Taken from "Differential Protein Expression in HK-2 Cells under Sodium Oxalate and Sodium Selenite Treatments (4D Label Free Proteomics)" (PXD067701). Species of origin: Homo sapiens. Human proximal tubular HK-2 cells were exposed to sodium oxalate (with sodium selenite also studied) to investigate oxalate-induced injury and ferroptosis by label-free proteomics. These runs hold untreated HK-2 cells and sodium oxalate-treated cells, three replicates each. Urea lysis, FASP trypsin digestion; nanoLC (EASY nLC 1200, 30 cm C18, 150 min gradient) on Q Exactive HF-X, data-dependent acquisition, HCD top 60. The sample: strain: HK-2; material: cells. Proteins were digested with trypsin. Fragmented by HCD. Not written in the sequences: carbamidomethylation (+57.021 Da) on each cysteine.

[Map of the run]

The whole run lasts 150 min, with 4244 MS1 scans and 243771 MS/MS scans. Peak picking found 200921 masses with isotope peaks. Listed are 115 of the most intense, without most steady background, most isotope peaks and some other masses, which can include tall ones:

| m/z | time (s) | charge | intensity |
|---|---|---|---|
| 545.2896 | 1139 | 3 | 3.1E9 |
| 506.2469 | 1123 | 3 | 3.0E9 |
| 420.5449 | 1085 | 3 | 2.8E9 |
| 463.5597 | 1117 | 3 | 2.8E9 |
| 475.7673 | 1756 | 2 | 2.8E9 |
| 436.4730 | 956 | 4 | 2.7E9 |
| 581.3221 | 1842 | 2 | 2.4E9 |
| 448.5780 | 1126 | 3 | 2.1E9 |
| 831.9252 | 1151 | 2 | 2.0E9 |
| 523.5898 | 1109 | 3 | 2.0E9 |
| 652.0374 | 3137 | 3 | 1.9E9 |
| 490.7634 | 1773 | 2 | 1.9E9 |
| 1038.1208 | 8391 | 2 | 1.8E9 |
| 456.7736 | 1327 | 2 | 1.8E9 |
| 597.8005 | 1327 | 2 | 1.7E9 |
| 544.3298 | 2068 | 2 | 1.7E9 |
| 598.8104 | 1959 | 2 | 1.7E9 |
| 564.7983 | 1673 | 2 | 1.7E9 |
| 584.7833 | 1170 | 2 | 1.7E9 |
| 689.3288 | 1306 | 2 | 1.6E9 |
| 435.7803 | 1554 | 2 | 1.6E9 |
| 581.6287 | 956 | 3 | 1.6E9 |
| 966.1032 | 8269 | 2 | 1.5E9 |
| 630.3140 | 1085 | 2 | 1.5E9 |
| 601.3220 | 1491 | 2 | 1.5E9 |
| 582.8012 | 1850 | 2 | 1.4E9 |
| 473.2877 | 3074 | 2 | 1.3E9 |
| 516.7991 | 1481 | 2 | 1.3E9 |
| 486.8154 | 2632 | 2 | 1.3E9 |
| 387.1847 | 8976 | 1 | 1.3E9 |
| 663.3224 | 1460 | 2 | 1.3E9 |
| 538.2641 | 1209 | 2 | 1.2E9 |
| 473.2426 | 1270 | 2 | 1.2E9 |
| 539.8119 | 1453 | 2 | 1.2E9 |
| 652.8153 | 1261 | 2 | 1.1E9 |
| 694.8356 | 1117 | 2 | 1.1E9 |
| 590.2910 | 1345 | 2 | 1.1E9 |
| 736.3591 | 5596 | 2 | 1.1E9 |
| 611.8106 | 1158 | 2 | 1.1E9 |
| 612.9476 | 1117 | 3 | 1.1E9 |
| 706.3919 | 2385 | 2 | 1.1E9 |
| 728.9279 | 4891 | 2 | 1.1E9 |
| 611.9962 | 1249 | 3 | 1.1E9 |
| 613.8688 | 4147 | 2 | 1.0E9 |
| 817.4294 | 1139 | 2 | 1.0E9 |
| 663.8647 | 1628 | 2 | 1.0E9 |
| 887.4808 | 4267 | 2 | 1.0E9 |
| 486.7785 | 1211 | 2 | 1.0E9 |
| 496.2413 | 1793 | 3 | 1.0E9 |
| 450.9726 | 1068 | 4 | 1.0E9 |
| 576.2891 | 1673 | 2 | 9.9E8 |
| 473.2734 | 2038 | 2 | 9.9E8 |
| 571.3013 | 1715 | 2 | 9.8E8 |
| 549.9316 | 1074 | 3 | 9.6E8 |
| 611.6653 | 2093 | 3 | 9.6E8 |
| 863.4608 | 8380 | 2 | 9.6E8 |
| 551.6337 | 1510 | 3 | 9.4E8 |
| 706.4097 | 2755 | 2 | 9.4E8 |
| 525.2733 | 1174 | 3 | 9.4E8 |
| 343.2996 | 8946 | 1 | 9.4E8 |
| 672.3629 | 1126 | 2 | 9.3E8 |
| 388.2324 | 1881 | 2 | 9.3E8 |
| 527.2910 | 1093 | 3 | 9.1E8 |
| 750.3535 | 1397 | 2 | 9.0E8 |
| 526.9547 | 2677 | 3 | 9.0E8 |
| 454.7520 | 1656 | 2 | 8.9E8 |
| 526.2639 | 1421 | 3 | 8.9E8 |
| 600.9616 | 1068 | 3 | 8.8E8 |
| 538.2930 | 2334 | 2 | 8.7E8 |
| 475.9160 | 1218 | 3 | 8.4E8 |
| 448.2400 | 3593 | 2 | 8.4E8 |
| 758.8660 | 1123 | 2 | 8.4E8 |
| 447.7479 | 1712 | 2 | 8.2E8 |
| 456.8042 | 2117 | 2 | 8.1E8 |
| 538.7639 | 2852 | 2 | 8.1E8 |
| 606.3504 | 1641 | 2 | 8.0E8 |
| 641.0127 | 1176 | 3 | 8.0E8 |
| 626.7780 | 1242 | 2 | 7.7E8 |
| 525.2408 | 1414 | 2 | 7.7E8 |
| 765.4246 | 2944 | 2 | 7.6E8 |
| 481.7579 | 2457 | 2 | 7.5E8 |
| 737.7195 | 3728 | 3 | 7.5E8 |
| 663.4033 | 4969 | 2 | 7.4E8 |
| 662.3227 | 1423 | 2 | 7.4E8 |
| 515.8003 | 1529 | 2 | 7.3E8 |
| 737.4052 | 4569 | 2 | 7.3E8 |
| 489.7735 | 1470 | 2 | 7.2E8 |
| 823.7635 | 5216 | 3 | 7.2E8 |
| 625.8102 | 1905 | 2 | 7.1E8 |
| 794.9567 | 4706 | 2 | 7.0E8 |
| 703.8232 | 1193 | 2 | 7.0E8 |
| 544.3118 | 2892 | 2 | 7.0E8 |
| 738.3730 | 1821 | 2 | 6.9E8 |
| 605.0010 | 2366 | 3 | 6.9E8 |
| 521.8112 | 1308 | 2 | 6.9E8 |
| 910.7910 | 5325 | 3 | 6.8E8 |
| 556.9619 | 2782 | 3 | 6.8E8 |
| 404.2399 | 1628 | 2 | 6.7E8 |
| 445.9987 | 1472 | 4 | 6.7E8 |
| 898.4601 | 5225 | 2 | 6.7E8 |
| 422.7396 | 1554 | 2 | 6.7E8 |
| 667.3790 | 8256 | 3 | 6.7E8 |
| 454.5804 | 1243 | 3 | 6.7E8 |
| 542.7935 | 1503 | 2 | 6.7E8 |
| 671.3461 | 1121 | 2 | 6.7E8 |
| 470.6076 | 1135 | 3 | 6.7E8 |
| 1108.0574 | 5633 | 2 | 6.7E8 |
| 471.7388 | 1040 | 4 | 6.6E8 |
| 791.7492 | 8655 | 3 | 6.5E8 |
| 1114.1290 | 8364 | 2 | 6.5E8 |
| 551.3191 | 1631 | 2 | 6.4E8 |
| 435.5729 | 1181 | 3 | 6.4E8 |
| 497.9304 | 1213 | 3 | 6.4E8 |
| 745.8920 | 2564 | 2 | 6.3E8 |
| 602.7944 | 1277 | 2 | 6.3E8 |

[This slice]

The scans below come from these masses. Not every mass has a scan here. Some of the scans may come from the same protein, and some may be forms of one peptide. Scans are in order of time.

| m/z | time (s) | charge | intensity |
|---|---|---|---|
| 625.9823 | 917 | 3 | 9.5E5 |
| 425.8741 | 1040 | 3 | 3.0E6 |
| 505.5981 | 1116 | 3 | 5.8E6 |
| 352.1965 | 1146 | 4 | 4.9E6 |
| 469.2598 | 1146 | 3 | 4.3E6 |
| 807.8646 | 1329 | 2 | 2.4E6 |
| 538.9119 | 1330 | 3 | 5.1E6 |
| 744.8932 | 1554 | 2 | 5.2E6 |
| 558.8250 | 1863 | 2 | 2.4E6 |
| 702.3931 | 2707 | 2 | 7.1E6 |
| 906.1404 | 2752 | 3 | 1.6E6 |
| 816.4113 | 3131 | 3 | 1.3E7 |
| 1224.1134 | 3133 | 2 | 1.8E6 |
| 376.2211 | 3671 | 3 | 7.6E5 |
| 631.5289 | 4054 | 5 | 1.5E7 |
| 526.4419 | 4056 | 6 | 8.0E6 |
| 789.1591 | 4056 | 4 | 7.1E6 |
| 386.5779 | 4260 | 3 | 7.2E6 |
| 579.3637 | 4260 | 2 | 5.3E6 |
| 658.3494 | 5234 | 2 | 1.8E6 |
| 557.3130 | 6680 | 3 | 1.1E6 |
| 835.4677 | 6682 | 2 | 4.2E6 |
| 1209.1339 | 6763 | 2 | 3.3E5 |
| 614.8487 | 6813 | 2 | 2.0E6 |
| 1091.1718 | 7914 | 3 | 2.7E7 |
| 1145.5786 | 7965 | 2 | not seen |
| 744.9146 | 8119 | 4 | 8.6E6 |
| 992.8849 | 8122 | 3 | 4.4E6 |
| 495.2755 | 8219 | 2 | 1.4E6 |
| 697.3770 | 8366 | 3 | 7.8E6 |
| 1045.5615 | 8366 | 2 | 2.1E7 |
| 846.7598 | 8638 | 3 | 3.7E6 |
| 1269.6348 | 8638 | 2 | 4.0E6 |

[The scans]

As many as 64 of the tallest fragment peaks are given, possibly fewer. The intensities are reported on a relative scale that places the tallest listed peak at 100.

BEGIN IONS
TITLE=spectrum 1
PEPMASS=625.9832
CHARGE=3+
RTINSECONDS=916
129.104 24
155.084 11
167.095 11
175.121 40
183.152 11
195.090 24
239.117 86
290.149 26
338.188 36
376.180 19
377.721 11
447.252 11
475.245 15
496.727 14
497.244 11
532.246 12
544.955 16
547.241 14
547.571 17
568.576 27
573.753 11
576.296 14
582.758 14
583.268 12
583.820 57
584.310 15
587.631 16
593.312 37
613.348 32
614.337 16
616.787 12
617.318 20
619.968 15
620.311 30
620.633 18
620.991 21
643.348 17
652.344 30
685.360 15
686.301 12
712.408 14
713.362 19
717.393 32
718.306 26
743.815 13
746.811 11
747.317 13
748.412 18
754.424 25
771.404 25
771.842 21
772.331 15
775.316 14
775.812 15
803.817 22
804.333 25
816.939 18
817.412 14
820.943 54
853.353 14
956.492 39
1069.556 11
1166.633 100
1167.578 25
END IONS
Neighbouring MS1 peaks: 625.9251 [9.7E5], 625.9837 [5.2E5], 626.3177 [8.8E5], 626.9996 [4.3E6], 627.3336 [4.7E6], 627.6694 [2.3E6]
Best hit: DGAHERPGGDATVTISHR
Confidence in the match: 50%
Close rivals: none
Interpreted peaks:
| m/z | ion |
|---|---|
| 175.121 | y1 |
| 573.753 | b12-H2O(2+) |
| 582.758 | b12(2+) |
| 587.631 | y17(3+) |
| 613.348 | y5 |
| 619.968 | precursor-H2O(3+) |
| 712.408 | y6 |

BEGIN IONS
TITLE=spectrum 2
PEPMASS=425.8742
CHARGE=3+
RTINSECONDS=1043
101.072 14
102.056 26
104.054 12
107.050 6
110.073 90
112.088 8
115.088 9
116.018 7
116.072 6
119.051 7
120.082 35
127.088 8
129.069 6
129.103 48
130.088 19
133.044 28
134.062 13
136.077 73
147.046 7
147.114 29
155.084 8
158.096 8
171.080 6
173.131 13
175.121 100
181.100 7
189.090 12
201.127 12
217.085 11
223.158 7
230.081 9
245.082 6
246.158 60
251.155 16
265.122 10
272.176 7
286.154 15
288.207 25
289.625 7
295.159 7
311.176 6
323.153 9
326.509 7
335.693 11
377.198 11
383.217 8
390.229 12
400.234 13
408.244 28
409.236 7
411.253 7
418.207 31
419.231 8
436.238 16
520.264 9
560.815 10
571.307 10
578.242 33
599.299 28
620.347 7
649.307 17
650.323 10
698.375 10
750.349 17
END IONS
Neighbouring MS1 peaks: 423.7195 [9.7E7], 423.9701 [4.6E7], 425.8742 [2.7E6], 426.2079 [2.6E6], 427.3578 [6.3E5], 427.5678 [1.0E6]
Best hit: GGAHIYVCGDAR
Confidence in the match: 99%
Close rivals: none
Interpreted peaks:
| m/z | ion |
|---|---|
| 101.072 | internal-GA-CO |
| 110.073 | immonium H |
| 112.088 | immonium R-NH3 |
| 129.069 | internal-GA |
| 133.044 | immonium C(cam) |
| 136.077 | immonium Y |
| 158.096 | a3 |
| 175.121 | y1 |
| 181.100 | y3(2+) |
| 223.158 | internal-HI-CO |
| 246.158 | y2 |
| 251.155 | internal-HI |
| 289.625 | y5(2+) |
| 323.153 | b4 |
| 418.207 | y4 |
| 436.238 | b5 |
| 571.307 | a6 |
| 578.242 | y5 |
| 599.299 | b6 |
| 698.375 | b7 |

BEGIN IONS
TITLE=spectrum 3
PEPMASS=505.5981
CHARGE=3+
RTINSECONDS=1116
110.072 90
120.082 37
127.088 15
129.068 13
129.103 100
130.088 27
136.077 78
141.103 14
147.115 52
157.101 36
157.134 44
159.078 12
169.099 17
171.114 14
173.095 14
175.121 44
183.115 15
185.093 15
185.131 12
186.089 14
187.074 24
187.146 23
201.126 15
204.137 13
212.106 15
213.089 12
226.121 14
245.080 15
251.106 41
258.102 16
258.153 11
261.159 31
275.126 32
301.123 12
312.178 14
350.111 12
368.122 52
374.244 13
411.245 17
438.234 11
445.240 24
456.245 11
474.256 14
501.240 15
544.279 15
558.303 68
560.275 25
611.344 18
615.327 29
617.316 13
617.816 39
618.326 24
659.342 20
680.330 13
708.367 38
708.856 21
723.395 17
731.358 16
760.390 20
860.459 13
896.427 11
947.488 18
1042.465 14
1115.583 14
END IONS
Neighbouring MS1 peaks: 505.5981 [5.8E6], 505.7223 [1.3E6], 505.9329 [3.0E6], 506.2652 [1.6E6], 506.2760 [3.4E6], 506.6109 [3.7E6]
Best hit: VGENPASHSYVLNK
Confidence in the match: 99%
Close rivals: none
Interpreted peaks:
| m/z | ion |
|---|---|
| 110.072 | immonium H |
| 129.103 | a2 |
| 130.088 | y1-NH3 |
| 136.077 | immonium Y |
| 147.115 | y1 |
| 157.101 | b2 |
| 261.159 | y2 |
| 374.244 | y3 |
| 474.256 | y8(2+) |
| 558.303 | y10(2+) |
| 615.327 | y11(2+) |
| 708.367 | y13(2+) |
| 723.395 | y6 |
| 860.459 | y7 |
| 947.488 | y8 |
| 1042.465 | b10 |
| 1115.583 | y10 |

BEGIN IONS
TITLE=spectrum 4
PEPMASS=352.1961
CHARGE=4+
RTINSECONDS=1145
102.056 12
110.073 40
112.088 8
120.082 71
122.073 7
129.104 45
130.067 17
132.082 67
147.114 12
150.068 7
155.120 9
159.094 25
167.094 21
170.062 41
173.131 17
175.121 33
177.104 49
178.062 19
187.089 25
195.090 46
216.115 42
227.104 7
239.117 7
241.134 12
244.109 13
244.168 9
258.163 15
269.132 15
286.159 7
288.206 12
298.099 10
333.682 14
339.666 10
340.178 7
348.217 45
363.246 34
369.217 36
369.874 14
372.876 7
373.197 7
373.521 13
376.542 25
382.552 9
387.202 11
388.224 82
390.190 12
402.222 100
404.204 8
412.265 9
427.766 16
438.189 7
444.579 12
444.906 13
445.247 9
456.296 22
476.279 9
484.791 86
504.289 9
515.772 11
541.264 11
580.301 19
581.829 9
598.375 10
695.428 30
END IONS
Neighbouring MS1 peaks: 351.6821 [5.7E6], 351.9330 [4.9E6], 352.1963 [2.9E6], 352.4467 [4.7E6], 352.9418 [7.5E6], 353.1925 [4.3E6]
Best hit: GWGHNELRPIAR
Confidence in the match: 99%
Close rivals: none
Interpreted peaks:
| m/z | ion |
|---|---|
| 102.056 | immonium E |
| 110.073 | immonium H |
| 112.088 | immonium R-NH3 |
| 159.094 | immonium W |
| 175.121 | y1 |
| 216.115 | a2 |
| 244.109 | b2 |
| 363.246 | y6(2+) |
| 369.217 | y9(3+) |
| 388.224 | y10(3+) |
| 427.766 | y7(2+) |
| 438.189 | b4 |
| 456.296 | y4 |
| 476.279 | y8-NH3(2+) |
| 484.791 | y8(2+) |
| 581.829 | y10(2+) |

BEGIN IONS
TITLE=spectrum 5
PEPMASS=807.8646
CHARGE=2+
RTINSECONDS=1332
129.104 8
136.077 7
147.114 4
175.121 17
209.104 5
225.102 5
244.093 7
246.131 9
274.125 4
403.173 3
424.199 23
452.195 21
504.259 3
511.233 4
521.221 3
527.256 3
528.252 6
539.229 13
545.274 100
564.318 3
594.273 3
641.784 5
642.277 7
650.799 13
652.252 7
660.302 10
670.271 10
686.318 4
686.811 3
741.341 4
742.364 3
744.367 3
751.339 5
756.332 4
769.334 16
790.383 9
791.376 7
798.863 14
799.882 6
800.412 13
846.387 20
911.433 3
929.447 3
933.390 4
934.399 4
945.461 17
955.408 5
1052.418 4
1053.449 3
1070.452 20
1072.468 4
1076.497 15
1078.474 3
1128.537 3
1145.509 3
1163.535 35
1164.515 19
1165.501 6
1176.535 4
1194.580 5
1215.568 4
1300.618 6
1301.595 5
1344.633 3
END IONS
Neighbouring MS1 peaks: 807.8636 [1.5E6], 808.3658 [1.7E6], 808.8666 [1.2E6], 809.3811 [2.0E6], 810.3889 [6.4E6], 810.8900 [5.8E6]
Best hit: GGEAHSMVWDPSGER
Confidence in the match: 99%
Close rivals: none
Interpreted peaks:
| m/z | ion |
|---|---|
| 175.121 | y1 |
| 209.104 | internal-AH |
| 225.102 | internal-HS |
| 244.093 | b3 |
| 424.199 | a5 |
| 452.195 | b5 |
| 511.233 | a6 |
| 521.221 | b6-H2O |
| 528.252 | y5-NH3 |
| 539.229 | b6 |
| 545.274 | y5 |
| 642.277 | y11-NH3(2+) |
| 650.799 | y11(2+) |
| 652.252 | b7-H2O |
| 660.302 | y6 |
| 670.271 | b7 |
| 686.318 | y12(2+) |
| 741.341 | a8 |
| 751.339 | b8-H2O |
| 769.334 | b8 |
| 798.863 | precursor-H2O(2+) |
| 846.387 | y7 |
| 945.461 | y8 |
| 1070.452 | b10 |
| 1076.497 | y9 |
| 1145.509 | y10-H2O |
| 1163.535 | y10 |

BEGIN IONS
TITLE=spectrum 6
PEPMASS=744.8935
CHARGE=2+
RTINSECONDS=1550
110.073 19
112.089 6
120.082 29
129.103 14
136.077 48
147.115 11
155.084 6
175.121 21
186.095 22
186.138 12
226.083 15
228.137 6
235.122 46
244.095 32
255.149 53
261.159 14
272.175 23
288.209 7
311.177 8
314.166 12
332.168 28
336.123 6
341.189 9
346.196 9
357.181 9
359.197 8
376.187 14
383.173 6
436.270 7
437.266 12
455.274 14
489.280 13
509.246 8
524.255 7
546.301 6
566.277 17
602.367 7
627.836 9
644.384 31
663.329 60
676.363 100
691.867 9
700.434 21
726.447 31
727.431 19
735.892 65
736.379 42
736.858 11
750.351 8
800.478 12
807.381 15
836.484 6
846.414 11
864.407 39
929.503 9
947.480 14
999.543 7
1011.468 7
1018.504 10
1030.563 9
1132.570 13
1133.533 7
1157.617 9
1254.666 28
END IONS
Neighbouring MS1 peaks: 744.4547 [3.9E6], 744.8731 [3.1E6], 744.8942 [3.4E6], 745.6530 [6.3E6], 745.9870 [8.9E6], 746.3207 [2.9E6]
Best hit: HPPSAYYAVSQLR
Confidence in the match: 99%
Close rivals: none
Interpreted peaks:
| m/z | ion |
|---|---|
| 110.073 | immonium H |
| 112.089 | immonium R-NH3 |
| 136.077 | immonium Y |
| 175.121 | y1 |
| 235.122 | b2 |
| 288.209 | y2 |
| 314.166 | b3-H2O |
| 602.367 | y5 |
| 627.836 | y11(2+) |
| 676.363 | y12(2+) |
| 735.892 | precursor-H2O(2+) |
| 736.379 | precursor-NH3(2+) |
| 836.484 | y7 |
| 999.543 | y8 |
| 1157.617 | y10 |
| 1254.666 | y11 |

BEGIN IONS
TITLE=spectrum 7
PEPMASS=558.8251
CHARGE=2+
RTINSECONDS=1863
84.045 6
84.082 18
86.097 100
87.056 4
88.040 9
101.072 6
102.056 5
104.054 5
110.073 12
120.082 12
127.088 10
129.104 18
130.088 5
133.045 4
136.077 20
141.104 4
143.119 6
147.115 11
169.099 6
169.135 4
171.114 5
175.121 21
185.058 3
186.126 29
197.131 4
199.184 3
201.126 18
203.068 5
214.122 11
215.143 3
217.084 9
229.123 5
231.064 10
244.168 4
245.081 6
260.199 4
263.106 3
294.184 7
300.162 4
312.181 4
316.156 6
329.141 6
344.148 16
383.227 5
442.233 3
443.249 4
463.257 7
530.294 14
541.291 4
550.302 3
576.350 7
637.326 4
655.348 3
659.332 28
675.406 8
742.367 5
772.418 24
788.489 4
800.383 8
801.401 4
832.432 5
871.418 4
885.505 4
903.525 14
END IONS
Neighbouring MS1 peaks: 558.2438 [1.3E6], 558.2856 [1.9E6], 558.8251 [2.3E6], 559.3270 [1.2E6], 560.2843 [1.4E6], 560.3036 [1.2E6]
Best hit: NVDLVLSQTK
Confidence in the match: 99%
Close rivals: none
Interpreted peaks:
| m/z | ion |
|---|---|
| 84.045 | immonium Q-NH3 |
| 84.082 | immonium K-NH3 |
| 86.097 | immonium L/I |
| 87.056 | a1 |
| 88.040 | immonium D |
| 101.072 | immonium Q |
| 129.104 | y1-H2O |
| 130.088 | y1-NH3 |
| 147.115 | y1 |
| 186.126 | a2 |
| 214.122 | b2 |
| 329.141 | b3 |
| 442.233 | b4 |
| 443.249 | y8-H2O(2+) |
| 463.257 | y4 |
| 541.291 | b5 |
| 550.302 | precursor-NH3(2+) |
| 576.350 | y5 |
| 675.406 | y6 |
| 788.489 | y7 |
| 885.505 | y8-H2O |
| 903.525 | y8 |

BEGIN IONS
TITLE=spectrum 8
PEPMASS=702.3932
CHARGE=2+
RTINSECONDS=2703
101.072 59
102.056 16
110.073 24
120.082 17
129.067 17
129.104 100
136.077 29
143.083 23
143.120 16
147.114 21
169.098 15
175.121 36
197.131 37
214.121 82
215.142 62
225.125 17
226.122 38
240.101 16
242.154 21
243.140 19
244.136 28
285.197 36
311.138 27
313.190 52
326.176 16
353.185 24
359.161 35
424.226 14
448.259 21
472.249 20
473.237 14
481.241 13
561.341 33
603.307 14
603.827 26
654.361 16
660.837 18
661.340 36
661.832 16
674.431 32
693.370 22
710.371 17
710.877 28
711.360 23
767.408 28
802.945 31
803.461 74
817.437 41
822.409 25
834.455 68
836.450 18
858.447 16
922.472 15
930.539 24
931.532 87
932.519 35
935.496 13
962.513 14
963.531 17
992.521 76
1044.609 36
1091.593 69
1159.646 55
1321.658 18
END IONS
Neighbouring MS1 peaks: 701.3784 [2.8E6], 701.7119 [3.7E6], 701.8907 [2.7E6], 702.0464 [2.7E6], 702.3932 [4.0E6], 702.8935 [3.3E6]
Best hit: AAAVVGINSETIMK
Confidence in the match: 99%
Close rivals: none
Interpreted peaks:
| m/z | ion |
|---|---|
| 102.056 | immonium E |
| 129.104 | y1-H2O |
| 143.083 | b2 |
| 147.114 | y1 |
| 214.121 | b3 |
| 285.197 | a4 |
| 313.190 | b4 |
| 822.409 | y7 |
| 935.496 | y8 |
| 992.521 | y9 |
| 1091.593 | y10 |

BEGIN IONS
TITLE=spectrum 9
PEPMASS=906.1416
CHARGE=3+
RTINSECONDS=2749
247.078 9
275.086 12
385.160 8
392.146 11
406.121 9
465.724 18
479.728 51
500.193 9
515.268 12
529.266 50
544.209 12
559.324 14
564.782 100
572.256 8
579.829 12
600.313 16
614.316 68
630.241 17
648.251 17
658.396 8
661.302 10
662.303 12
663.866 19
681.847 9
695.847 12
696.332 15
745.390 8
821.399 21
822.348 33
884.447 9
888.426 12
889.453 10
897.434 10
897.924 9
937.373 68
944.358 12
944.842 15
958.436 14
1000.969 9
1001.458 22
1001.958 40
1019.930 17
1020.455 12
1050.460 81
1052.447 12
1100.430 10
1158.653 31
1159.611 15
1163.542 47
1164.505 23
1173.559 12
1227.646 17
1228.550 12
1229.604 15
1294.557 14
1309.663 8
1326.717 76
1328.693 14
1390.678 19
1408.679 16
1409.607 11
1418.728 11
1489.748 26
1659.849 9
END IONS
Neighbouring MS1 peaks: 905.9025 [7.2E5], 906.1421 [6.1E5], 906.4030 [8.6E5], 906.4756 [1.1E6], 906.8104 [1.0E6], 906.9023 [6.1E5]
Best hit: IRYESGDHVAVYPANDSALVNQLGK
Confidence in the match: 90%
Close rivals: none
Interpreted peaks:
| m/z | ion |
|---|---|
| 479.728 | b8(2+) |
| 529.266 | b9(2+) |
| 559.324 | y5 |
| 564.782 | b10(2+) |
| 614.316 | b11(2+) |
| 658.396 | y6 |
| 663.866 | y13(2+) |
| 695.847 | b12(2+) |
| 745.390 | y14(2+) |
| 821.399 | b7 |
| 958.436 | b8 |
| 1227.646 | b11 |
| 1309.663 | y13-NH3 |
| 1326.717 | y13 |
| 1390.678 | b12 |
Probable co-eluting peptide: ELCNMILDCCAQQR/2 at m/z 905.90, with b5 648.251, y6 822.348, y7 937.373, y8 1050.460, y9 1163.542

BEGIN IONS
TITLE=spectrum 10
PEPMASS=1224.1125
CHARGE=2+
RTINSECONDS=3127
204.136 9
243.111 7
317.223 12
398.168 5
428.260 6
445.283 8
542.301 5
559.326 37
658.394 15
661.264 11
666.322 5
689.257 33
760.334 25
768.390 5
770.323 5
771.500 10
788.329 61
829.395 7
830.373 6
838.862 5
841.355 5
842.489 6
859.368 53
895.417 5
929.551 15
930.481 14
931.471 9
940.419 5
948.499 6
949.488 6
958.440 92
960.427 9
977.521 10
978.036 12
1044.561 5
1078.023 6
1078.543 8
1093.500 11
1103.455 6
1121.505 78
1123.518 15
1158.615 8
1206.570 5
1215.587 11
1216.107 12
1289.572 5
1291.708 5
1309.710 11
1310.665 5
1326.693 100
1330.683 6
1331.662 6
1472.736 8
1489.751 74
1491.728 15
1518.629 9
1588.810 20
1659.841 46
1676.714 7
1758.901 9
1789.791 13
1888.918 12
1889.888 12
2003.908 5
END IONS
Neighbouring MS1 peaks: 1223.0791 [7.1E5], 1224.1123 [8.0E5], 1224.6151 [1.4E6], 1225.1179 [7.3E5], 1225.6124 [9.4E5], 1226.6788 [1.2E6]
Relative to scan 9, this peptide measures about 269.19 Da lighter. Recurring here: that scan's y5, y6 and y13. Moved by the same mass: that scan's b8 to 689.257 (b6 here), b11 to 958.440 (b9 here), b12 to 1121.505 (b10 here).
Best hit: YESGDHVAVYPANDSALVNQLGK
Confidence in the match: 99%
Close rivals: none
Interpreted peaks:
| m/z | ion |
|---|---|
| 204.136 | y2 |
| 243.111 | internal-NQ |
| 317.223 | y3 |
| 398.168 | internal-PAND |
| 445.283 | y4 |
| 542.301 | y5-NH3 |
| 559.326 | y5 |
| 658.394 | y6 |
| 661.264 | a6 |
| 689.257 | b6 |
| 770.323 | b7-H2O |
| 788.329 | b7 |
| 838.862 | b16(2+) |
| 841.355 | b8-H2O |
| 859.368 | b8 |
| 895.417 | b17(2+) |
| 929.551 | y9 |
| 940.419 | b9-H2O |
| 948.499 | y18(2+) |
| 958.440 | b9 |
| 1044.561 | y10 |
| 1078.023 | y21(2+) |
| 1093.500 | a10 |
| 1121.505 | b10 |
| 1158.615 | y11 |
| 1215.587 | precursor-NH3(2+) |
| 1289.572 | b12 |
| 1326.693 | y13 |
| 1472.736 | y14-NH3 |
| 1489.751 | y14 |
| 1518.629 | b14 |
| 1588.810 | y15 |
| 1659.841 | y16 |
| 1676.714 | b16 |
| 1789.791 | b17 |

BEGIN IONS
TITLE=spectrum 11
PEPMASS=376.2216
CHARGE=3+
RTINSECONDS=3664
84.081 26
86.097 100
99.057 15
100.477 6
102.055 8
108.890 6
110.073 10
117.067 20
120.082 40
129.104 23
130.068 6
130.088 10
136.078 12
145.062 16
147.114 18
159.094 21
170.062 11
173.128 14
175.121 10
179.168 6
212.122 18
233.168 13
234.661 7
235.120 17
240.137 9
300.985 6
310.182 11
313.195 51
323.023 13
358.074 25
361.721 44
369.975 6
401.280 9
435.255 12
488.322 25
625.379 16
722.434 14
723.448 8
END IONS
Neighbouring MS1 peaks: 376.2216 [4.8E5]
Best hit: GSLFPHLSLR
Confidence in the match: 99%
Close rivals: none
Interpreted peaks:
| m/z | ion |
|---|---|
| 86.097 | immonium L/I |
| 110.073 | immonium H |
| 117.067 | a2 |
| 120.082 | immonium F |
| 145.062 | b2 |
| 175.121 | y1 |
| 235.120 | internal-PH |
| 240.137 | b3-H2O |
| 313.195 | y5(2+) |
| 361.721 | y6(2+) |
| 435.255 | y7(2+) |
| 488.322 | y4 |
| 625.379 | y5 |
| 722.434 | y6 |

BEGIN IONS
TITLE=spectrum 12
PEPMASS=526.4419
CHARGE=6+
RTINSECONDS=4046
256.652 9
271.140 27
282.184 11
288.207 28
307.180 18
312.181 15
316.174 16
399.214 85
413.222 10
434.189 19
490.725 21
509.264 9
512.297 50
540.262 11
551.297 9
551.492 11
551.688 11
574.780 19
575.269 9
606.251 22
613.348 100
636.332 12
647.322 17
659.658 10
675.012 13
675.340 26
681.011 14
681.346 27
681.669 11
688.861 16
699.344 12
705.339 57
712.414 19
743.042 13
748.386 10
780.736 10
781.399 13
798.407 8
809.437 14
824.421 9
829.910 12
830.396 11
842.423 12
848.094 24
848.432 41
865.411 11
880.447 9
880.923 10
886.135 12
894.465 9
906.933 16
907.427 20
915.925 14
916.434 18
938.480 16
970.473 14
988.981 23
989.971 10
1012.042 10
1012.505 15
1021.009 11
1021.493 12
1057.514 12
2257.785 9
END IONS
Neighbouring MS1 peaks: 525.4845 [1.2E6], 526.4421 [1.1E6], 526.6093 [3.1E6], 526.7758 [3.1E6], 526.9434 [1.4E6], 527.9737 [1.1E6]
Best hit: NVGMPIAMLLHTDGAHERPGGDATVTISHR
Confidence in the match: 90%
Close rivals: none
Interpreted peaks:
| m/z | ion |
|---|---|
| 256.652 | y4(2+) |
| 271.140 | b3 |
| 282.184 | internal-PIA |
| 307.180 | y5(2+) |
| 312.181 | y2 |
| 399.214 | y3 |
| 413.222 | internal-MPIA |
| 512.297 | y4 |
| 613.348 | y5 |
| 659.658 | y19(3+) |
| 675.340 | y13-NH3(2+) |
| 681.011 | b19(3+) |
| 681.346 | b19(3+)+i |
| 705.339 | y20(3+) |
| 712.414 | y6 |
| 743.042 | y21(3+) |
| 748.386 | y14(2+) |
| 780.736 | y22(3+) |
| 824.421 | y23(3+) |
| 829.910 | b16(2+) |
| 848.094 | y24(3+) |
| 848.432 | y24(3+)+i |
| 988.981 | y19(2+) |
| 1012.505 | b19-NH3(2+) |
| 1021.009 | b19(2+) |
| 1057.514 | y20(2+) |

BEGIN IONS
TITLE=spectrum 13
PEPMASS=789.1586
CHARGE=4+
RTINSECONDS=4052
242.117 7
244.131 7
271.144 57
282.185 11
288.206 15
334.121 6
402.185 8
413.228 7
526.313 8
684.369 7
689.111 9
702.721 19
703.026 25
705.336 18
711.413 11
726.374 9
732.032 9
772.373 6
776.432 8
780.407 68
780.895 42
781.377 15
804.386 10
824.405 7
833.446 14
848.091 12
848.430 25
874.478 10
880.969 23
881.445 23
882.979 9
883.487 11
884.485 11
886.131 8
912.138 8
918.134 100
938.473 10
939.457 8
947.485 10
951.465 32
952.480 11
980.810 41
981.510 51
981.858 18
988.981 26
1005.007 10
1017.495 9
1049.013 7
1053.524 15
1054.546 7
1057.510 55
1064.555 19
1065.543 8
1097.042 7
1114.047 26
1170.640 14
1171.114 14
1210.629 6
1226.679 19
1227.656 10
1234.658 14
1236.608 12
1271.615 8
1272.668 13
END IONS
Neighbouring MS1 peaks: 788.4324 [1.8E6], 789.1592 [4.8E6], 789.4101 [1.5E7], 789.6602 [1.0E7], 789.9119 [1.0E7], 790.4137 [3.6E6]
The same neutral mass as scan 12, at another charge and at about the same time. Recurring here: that scan's b3, y19(2+), y20(2+), y20(3+), y23(3+) and y24(3+).
Best hit: NVGMPIAMLLHTDGAHERPGGDATVTISHR
Confidence in the match: 90%
Close rivals: none
Interpreted peaks:
| m/z | ion |
|---|---|
| 271.144 | b3 |
| 402.185 | b4 |
| 705.336 | y20(3+) |
| 824.405 | y23(3+) |
| 848.091 | y24(3+) |
| 848.430 | y24(3+)+i |
| 881.445 | b26(3+) |
| 884.485 | y8 |
| 918.134 | y26(3+) |
| 938.473 | y18(2+) |
| 980.810 | y28(3+) |
| 981.510 | y9-H2O |
| 988.981 | y19(2+) |
| 1049.013 | y20-NH3(2+) |
| 1057.510 | y20(2+) |
| 1114.047 | y21(2+) |
| 1210.629 | y12 |
| 1271.615 | y24(2+) |

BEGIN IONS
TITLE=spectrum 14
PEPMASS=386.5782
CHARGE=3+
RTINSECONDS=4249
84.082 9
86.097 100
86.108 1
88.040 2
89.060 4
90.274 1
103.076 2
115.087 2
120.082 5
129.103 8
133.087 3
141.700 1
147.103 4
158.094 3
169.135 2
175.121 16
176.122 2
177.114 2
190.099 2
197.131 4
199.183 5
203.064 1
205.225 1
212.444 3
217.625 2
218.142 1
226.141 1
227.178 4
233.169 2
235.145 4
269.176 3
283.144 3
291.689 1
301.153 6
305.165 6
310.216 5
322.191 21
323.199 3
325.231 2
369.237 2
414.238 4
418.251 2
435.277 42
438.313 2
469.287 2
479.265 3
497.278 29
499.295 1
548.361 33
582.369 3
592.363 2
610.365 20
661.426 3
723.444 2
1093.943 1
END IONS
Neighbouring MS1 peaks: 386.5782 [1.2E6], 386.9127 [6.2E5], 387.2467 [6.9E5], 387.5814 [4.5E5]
Best hit: DGKPVILLFR
Confidence in the match: 99%
Close rivals: none
Interpreted peaks:
| m/z | ion |
|---|---|
| 84.082 | immonium K-NH3 |
| 86.097 | immonium L/I |
| 88.040 | a1 |
| 120.082 | immonium F |
| 158.094 | y1-NH3 |
| 169.135 | internal-PV-CO |
| 175.121 | y1 |
| 197.131 | internal-PV |
| 199.183 | internal-IL-CO |
| 218.142 | y3(2+) |
| 227.178 | internal-IL |
| 283.144 | b3-H2O |
| 301.153 | b3 |
| 305.165 | y2-NH3 |
| 310.216 | internal-PVI |
| 322.191 | y2 |
| 418.251 | y3-NH3 |
| 435.277 | y3 |
| 438.313 | internal-KPVI |
| 479.265 | b5-H2O |
| 497.278 | b5 |
| 548.361 | y4 |
| 582.369 | a6 |
| 610.365 | b6 |
| 723.444 | b7 |

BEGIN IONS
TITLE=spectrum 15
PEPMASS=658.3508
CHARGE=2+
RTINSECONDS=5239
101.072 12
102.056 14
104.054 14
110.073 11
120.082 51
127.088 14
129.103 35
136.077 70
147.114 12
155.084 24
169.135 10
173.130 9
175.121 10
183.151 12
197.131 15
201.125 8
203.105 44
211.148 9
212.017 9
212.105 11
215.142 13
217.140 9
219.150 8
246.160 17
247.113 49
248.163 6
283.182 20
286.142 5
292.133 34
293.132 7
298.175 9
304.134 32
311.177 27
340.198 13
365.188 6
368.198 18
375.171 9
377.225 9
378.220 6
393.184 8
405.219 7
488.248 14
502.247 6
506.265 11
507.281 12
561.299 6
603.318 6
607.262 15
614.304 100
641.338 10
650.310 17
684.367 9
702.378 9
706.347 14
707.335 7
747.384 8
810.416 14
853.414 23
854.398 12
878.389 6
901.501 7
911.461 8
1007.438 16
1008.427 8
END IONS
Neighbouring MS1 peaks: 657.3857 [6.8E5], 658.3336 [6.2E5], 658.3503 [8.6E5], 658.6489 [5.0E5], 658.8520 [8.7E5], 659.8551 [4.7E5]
Best hit: AGYITPVPGGVGPM
Confidence in the match: 99%
Close rivals: none
Interpreted peaks:
| m/z | ion |
|---|---|
| 101.072 | a2 |
| 104.054 | immonium M |
| 136.077 | immonium Y |
| 212.105 | internal-PGG |
| 247.113 | y2 |
| 292.133 | b3 |
| 298.175 | internal-TPV |
| 304.134 | y3 |
| 368.198 | internal-PGGVG |
| 405.219 | b4 |
| 488.248 | b5-H2O |
| 506.265 | b5 |
| 603.318 | b6 |
| 614.304 | y7 |
| 684.367 | b7-H2O |
| 702.378 | b7 |
| 810.416 | y9 |
| 911.461 | y10 |

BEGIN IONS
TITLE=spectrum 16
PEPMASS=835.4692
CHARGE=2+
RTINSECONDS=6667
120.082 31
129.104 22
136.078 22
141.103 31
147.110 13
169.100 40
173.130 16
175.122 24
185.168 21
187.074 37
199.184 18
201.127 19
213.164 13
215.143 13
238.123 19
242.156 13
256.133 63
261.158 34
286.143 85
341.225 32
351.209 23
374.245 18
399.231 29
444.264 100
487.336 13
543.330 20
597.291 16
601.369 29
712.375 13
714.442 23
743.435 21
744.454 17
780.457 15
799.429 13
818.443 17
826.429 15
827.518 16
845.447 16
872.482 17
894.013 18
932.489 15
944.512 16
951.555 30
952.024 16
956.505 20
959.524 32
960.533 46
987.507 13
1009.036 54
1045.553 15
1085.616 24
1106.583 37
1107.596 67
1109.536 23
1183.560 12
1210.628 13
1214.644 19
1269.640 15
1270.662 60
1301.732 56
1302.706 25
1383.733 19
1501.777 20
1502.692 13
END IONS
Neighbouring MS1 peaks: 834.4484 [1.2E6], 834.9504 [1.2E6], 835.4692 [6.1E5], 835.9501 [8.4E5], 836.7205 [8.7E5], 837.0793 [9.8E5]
Best hit: PASISEEELLNLINK
Confidence in the match: 99%
Close rivals: none
Interpreted peaks:
| m/z | ion |
|---|---|
| 129.104 | y1-H2O |
| 141.103 | a2 |
| 147.110 | y1 |
| 169.100 | b2 |
| 238.123 | b3-H2O |
| 256.133 | b3 |
| 261.158 | y2 |
| 351.209 | b4-H2O |
| 374.245 | y3 |
| 601.369 | y5 |
| 714.442 | y6 |
| 1085.616 | y9 |
| 1214.644 | y10 |

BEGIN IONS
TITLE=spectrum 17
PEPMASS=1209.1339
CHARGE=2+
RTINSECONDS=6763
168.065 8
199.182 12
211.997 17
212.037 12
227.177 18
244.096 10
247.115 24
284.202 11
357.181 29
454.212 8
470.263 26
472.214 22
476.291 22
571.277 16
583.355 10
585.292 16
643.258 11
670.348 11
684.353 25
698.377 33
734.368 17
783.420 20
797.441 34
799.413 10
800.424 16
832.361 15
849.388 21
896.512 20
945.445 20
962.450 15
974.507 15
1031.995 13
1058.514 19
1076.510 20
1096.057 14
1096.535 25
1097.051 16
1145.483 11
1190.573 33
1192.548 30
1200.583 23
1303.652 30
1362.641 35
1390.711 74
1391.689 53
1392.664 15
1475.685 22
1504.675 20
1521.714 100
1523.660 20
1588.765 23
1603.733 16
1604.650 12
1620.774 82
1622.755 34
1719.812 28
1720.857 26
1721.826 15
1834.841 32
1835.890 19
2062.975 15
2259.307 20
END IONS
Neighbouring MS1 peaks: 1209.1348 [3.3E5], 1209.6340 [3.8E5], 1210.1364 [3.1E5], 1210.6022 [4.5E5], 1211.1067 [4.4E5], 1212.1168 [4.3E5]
Best hit: ILGADLDVVMSLNNLDEESNKK
Confidence in the match: 99%
Close rivals: none
Interpreted peaks:
| m/z | ion |
|---|---|
| 199.182 | a2 |
| 227.177 | b2 |
| 284.202 | b3 |
| 470.263 | b5 |
| 476.291 | y4 |
| 583.355 | b6 |
| 698.377 | b7 |
| 734.368 | y6 |
| 797.441 | b8 |
| 832.361 | y7-NH3 |
| 849.388 | y7 |
| 896.512 | b9 |
| 945.445 | y8-NH3 |
| 974.507 | y17(2+) |
| 1031.995 | y18(2+) |
| 1058.514 | y9-H2O |
| 1076.510 | y9 |
| 1190.573 | y10 |
| 1200.583 | precursor-NH3(2+) |
| 1303.652 | y11 |
| 1504.675 | y13-NH3 |
| 1521.714 | y13 |
| 1603.733 | y14-NH3 |
| 1620.774 | y14 |
| 2062.975 | y18 |

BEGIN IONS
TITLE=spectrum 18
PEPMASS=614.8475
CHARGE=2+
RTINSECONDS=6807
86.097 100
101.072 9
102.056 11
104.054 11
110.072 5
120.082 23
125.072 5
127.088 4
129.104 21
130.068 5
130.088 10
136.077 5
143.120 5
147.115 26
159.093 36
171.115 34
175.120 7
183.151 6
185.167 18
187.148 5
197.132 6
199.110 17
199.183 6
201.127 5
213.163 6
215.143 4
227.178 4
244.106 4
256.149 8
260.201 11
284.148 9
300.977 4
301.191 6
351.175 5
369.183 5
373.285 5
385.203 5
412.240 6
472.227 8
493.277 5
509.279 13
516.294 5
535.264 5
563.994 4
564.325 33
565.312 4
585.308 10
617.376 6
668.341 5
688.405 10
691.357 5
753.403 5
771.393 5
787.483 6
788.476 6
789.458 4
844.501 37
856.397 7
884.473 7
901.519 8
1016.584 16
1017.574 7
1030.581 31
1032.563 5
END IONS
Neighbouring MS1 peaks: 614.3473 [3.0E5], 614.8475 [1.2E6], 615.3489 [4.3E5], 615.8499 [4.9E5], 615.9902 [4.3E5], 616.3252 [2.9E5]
Best hit: TPWGVWEIIK
Confidence in the match: 99%
Close rivals: none
Interpreted peaks:
| m/z | ion |
|---|---|
| 86.097 | immonium L/I |
| 102.056 | immonium E |
| 129.104 | y1-H2O |
| 130.088 | y1-NH3 |
| 147.115 | y1 |
| 159.093 | immonium W |
| 171.115 | a2 |
| 199.110 | b2 |
| 199.183 | internal-II-CO |
| 227.178 | internal-II |
| 260.201 | y2 |
| 373.285 | y3 |
| 472.227 | internal-GVWE |
| 564.325 | y9(2+) |
| 688.405 | y5 |
| 787.483 | y6 |
| 844.501 | y7 |
| 856.397 | b7 |
| 1030.581 | y8 |

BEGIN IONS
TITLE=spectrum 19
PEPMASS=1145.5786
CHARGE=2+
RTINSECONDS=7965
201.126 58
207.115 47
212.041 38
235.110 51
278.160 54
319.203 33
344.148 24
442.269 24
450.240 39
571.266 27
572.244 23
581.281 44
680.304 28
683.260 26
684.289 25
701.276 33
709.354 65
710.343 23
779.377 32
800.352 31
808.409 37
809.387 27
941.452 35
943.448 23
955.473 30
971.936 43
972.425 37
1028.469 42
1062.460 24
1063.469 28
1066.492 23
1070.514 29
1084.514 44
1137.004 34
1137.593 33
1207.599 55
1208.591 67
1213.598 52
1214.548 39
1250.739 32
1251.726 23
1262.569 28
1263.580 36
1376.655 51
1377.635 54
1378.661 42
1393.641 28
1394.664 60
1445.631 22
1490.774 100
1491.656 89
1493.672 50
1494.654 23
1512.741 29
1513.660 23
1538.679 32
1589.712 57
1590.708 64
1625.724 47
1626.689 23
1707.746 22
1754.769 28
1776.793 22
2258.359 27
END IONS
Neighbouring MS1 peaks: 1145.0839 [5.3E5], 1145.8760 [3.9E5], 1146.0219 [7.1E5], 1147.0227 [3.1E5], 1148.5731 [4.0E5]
Best hit: ILGADLDVVMSLNNLDEESN[Deamidated]K
Confidence in the match: 10%
Close rivals: ILGADLDVVMSLNN[Deamidated]LDEESNK 10%; ILGADLDVVMSLN[Deamidated]NLDEESNK 5%
The site of the modification is ambiguous.
Interpreted peaks (first sequence):
| m/z | ion |
|---|---|
| 1063.469 | y9 |
| 1263.580 | y11 |
| 1493.672 | y13 |
| 1707.746 | y15 |

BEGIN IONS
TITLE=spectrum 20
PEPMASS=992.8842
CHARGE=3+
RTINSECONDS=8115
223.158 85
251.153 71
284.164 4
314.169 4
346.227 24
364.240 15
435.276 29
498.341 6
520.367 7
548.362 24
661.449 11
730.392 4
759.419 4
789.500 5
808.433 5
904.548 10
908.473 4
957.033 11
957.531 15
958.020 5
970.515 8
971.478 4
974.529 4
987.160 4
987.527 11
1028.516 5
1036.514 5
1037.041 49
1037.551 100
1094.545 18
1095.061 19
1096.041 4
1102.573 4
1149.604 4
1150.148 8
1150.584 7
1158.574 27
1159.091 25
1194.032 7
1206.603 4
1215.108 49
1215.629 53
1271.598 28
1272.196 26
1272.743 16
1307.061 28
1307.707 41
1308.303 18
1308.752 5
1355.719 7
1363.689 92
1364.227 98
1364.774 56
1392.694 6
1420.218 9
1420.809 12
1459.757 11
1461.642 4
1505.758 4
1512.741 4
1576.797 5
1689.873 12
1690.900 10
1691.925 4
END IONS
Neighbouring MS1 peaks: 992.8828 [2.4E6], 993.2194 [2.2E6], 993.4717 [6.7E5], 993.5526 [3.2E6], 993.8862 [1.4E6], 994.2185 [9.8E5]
Best hit: HILAILQDCPSLRPPIDHLCELLPR
Confidence in the match: 99%
Close rivals: none
Interpreted peaks:
| m/z | ion |
|---|---|
| 223.158 | a2 |
| 251.153 | b2 |
| 346.227 | b3-H2O |
| 364.240 | b3 |
| 435.276 | b4 |
| 498.341 | y4 |
| 548.362 | b5 |
| 661.449 | b6 |
| 730.392 | y12(2+) |
| 759.419 | b13(2+) |
| 789.500 | b7 |
| 808.433 | y13(2+) |
| 957.033 | y16(2+) |
| 957.531 | y16(2+)+i |
| 970.515 | b17(2+) |
| 1028.516 | y17-NH3(2+) |
| 1037.041 | y17(2+) |
| 1037.551 | y8 |
| 1094.545 | y18(2+) |
| 1158.574 | y19(2+) |
| 1206.603 | y20-NH3(2+) |
| 1215.108 | y20(2+) |
| 1459.757 | y12 |

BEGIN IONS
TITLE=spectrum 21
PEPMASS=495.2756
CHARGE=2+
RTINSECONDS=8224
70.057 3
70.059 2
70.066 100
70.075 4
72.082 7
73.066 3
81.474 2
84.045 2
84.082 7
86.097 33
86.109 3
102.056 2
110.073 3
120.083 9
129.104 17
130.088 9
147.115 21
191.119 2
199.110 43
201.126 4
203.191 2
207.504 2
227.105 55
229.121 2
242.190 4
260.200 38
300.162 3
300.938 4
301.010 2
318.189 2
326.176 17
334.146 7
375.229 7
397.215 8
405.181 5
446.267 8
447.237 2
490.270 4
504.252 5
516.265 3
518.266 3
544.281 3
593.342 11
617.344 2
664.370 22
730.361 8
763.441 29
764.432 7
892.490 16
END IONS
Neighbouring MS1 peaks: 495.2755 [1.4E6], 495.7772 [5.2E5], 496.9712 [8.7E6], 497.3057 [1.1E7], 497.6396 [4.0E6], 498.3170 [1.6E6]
Best hit: not identified

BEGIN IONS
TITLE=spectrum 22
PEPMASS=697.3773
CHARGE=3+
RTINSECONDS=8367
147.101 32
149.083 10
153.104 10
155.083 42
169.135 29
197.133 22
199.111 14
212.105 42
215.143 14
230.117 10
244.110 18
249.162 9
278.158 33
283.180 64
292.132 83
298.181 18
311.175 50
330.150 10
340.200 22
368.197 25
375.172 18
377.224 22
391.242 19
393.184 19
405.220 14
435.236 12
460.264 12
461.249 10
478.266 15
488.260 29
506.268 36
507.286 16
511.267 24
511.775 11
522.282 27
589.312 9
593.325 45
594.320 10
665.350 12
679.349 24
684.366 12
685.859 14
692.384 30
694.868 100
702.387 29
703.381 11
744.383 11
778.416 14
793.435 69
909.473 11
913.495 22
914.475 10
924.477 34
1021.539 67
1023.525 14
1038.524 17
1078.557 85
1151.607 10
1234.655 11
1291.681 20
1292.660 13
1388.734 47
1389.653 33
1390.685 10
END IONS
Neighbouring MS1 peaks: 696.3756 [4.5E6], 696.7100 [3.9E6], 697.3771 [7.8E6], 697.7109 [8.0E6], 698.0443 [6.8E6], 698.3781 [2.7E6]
Against scan 15, the neutral mass is about 774.42 Da heavier. Recurring here: scan 15's b3, b4, b5 and b7. Shifted by that mass: that scan's y2 to 1021.539 (y9 here), y3 to 1078.557 (y10 here), y7 to 1388.734 (y14 here).
Best hit: AGYITPVPGGVGPMTVAMLMK
Confidence in the match: 99%
Close rivals: none
Interpreted peaks:
| m/z | ion |
|---|---|
| 155.083 | internal-PG |
| 169.135 | internal-PV-CO |
| 197.133 | internal-PV |
| 199.111 | internal-TP |
| 212.105 | internal-PGG |
| 215.143 | internal-IT |
| 278.158 | y2 |
| 292.132 | b3 |
| 298.181 | internal-TPV |
| 311.175 | internal-VPGG |
| 330.150 | internal-PMT |
| 368.197 | internal-PGGVG |
| 377.224 | a4 |
| 391.242 | y3 |
| 405.220 | b4 |
| 488.260 | b5-H2O |
| 506.268 | b5 |
| 511.267 | y9(2+) |
| 522.282 | y4 |
| 589.312 | y11(2+) |
| 593.325 | y5 |
| 684.366 | b7-H2O |
| 685.859 | y14-H2O(2+) |
| 692.384 | y6 |
| 694.868 | y14(2+) |
| 702.387 | b7 |
| 744.383 | y15(2+) |
| 793.435 | y7 |
| 913.495 | b10 |
| 924.477 | y8 |
| 1021.539 | y9 |
| 1078.557 | y10 |
| 1234.655 | y12 |
| 1291.681 | y13 |
| 1388.734 | y14 |

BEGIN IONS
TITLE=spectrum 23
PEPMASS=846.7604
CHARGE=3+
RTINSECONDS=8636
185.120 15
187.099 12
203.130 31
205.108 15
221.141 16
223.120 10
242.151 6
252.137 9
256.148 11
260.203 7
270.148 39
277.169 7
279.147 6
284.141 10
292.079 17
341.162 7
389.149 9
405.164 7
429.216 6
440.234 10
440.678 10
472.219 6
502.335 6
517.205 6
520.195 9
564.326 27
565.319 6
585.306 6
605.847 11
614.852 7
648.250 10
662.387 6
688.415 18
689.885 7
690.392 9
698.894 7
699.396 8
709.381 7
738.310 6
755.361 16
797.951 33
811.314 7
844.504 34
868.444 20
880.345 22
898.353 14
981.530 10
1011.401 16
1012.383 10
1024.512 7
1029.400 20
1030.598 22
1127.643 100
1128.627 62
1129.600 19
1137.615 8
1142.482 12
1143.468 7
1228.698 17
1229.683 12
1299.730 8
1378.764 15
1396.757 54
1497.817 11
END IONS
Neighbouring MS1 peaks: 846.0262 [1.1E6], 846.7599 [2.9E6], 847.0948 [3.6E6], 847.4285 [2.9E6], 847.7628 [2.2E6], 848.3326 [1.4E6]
Against scan 18, this peptide measures about 1309.58 Da heavier. The peaks in common include scan 18's y2, y5, y7, y8 and y9(2+).
Best hit: MCLDQYSMLPATPWGVWEIIK
Confidence in the match: 99%
Close rivals: none
Interpreted peaks:
| m/z | ion |
|---|---|
| 252.137 | internal-PAT-H2O |
| 256.148 | internal-PW-CO |
| 260.203 | y2 |
| 270.148 | internal-PAT |
| 284.141 | internal-PW |
| 292.079 | b2 |
| 341.162 | internal-PWG |
| 405.164 | b3 |
| 429.216 | internal-WEI |
| 440.234 | internal-PWGV |
| 502.335 | y4 |
| 520.195 | b4 |
| 564.326 | y9(2+) |
| 605.847 | y10-H2O(2+) |
| 614.852 | y10(2+) |
| 648.250 | b5 |
| 688.415 | y5 |
| 689.885 | y12-H2O(2+) |
| 690.392 | y12-NH3(2+) |
| 698.894 | y12(2+) |
| 699.396 | y12(2+)+i |
| 755.361 | internal-PWGVWE |
| 811.314 | b6 |
| 844.504 | y7 |
| 880.345 | b7-H2O |
| 898.353 | b7 |
| 1011.401 | b8-H2O |
| 1012.383 | b8-NH3 |
| 1029.400 | b8 |
| 1030.598 | y8 |
| 1127.643 | y9 |
| 1142.482 | b9 |
| 1228.698 | y10 |
| 1299.730 | y11 |
| 1378.764 | y12-H2O |
| 1396.757 | y12 |

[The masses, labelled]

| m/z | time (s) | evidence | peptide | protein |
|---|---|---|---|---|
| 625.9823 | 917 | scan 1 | DGAHERPGGDATVTISHR (only a guess) | MTHFD2, if the peptide is right |
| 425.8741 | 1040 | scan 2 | GGAHIYVCGDAR | POR |
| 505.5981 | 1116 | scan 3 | VGENPASHSYVLNK | MTHFD2 |
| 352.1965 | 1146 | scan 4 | GWGHNELRPIAR | MAN1A2 |
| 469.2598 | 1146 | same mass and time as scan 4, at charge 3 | GWGHNELRPIAR | MAN1A2 |
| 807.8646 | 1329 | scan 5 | GGEAHSMVWDPSGER | AAAS |
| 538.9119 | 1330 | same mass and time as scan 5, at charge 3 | GGEAHSMVWDPSGER | AAAS |
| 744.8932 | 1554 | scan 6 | HPPSAYYAVSQLR | LAMB3 |
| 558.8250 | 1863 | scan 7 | NVDLVLSQTK | LAMB3 |
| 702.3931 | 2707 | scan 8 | AAAVVGINSETIMK | MTHFD2 |
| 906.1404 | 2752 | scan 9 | IRYESGDHVAVYPANDSALVNQLGK | POR |
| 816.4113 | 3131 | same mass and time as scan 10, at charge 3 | YESGDHVAVYPANDSALVNQLGK | POR |
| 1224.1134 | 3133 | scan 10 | YESGDHVAVYPANDSALVNQLGK | POR |
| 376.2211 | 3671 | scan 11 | GSLFPHLSLR | AAAS |
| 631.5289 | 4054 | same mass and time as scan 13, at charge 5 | NVGMPIAMLLHTDGAHERPGGDATVTISHR | MTHFD2 |
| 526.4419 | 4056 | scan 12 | NVGMPIAMLLHTDGAHERPGGDATVTISHR | MTHFD2 |
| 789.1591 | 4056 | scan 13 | NVGMPIAMLLHTDGAHERPGGDATVTISHR | MTHFD2 |
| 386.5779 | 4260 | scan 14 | DGKPVILLFR | AAAS |
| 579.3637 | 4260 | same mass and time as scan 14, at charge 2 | DGKPVILLFR | AAAS |
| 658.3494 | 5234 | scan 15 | AGYITPVPGGVGPM | MTHFD2 |
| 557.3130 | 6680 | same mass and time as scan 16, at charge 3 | PASISEEELLNLINK | MTHFD2 |
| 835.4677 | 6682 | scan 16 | PASISEEELLNLINK | MTHFD2 |
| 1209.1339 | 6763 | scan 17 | ILGADLDVVMSLNNLDEESNKK | POR |
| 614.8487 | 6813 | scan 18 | TPWGVWEIIK | MTHFD2 |
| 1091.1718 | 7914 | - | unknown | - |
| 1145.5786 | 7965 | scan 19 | ILGADLDVVMSLNNLDEESN[Deamidated]K (only a guess) | POR, if the peptide is right |
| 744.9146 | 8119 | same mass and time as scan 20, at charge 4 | HILAILQDCPSLRPPIDHLCELLPR | POR |
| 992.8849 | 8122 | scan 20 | HILAILQDCPSLRPPIDHLCELLPR | POR |
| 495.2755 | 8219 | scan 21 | unknown | - |
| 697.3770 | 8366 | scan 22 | AGYITPVPGGVGPMTVAMLMK | MTHFD2 |
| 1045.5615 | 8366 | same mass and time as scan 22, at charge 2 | AGYITPVPGGVGPMTVAMLMK | MTHFD2 |
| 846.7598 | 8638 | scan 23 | MCLDQYSMLPATPWGVWEIIK | MTHFD2 |
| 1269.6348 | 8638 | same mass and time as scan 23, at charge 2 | MCLDQYSMLPATPWGVWEIIK | MTHFD2 |

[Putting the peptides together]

- Scans 2, 9, 10, 17 and 20: 5 peptides of NADPH--cytochrome P450 reductase (POR, P16435). These scans cover residues 312-358, 426-450 and 622-633 of its 677 residues. Scan 19 may belong here too.
- Scans 3, 8, 12, 13, 15, 16, 18, 22 and 23: 8 peptides of Bifunctional methylenetetrahydrofolate dehydrogenase/cyclohydrolase, mitochondrial (MTHFD2, P13995). These scans cover residues 75-88, 91-119, 165-185, 204-233 and 302-322 of its 350 residues. Scan 1 may belong here too.
- Scans 5, 11 and 14: 3 peptides of Aladin (AAAS, Q9NRG9). These scans cover residues 126-135, 396-410 and 423-432 of its 546 residues.
- Scans 6 and 7: 2 peptides of Laminin subunit beta-3 (LAMB3, Q13751). These scans cover residues 233-245 and 944-953 of its 1172 residues.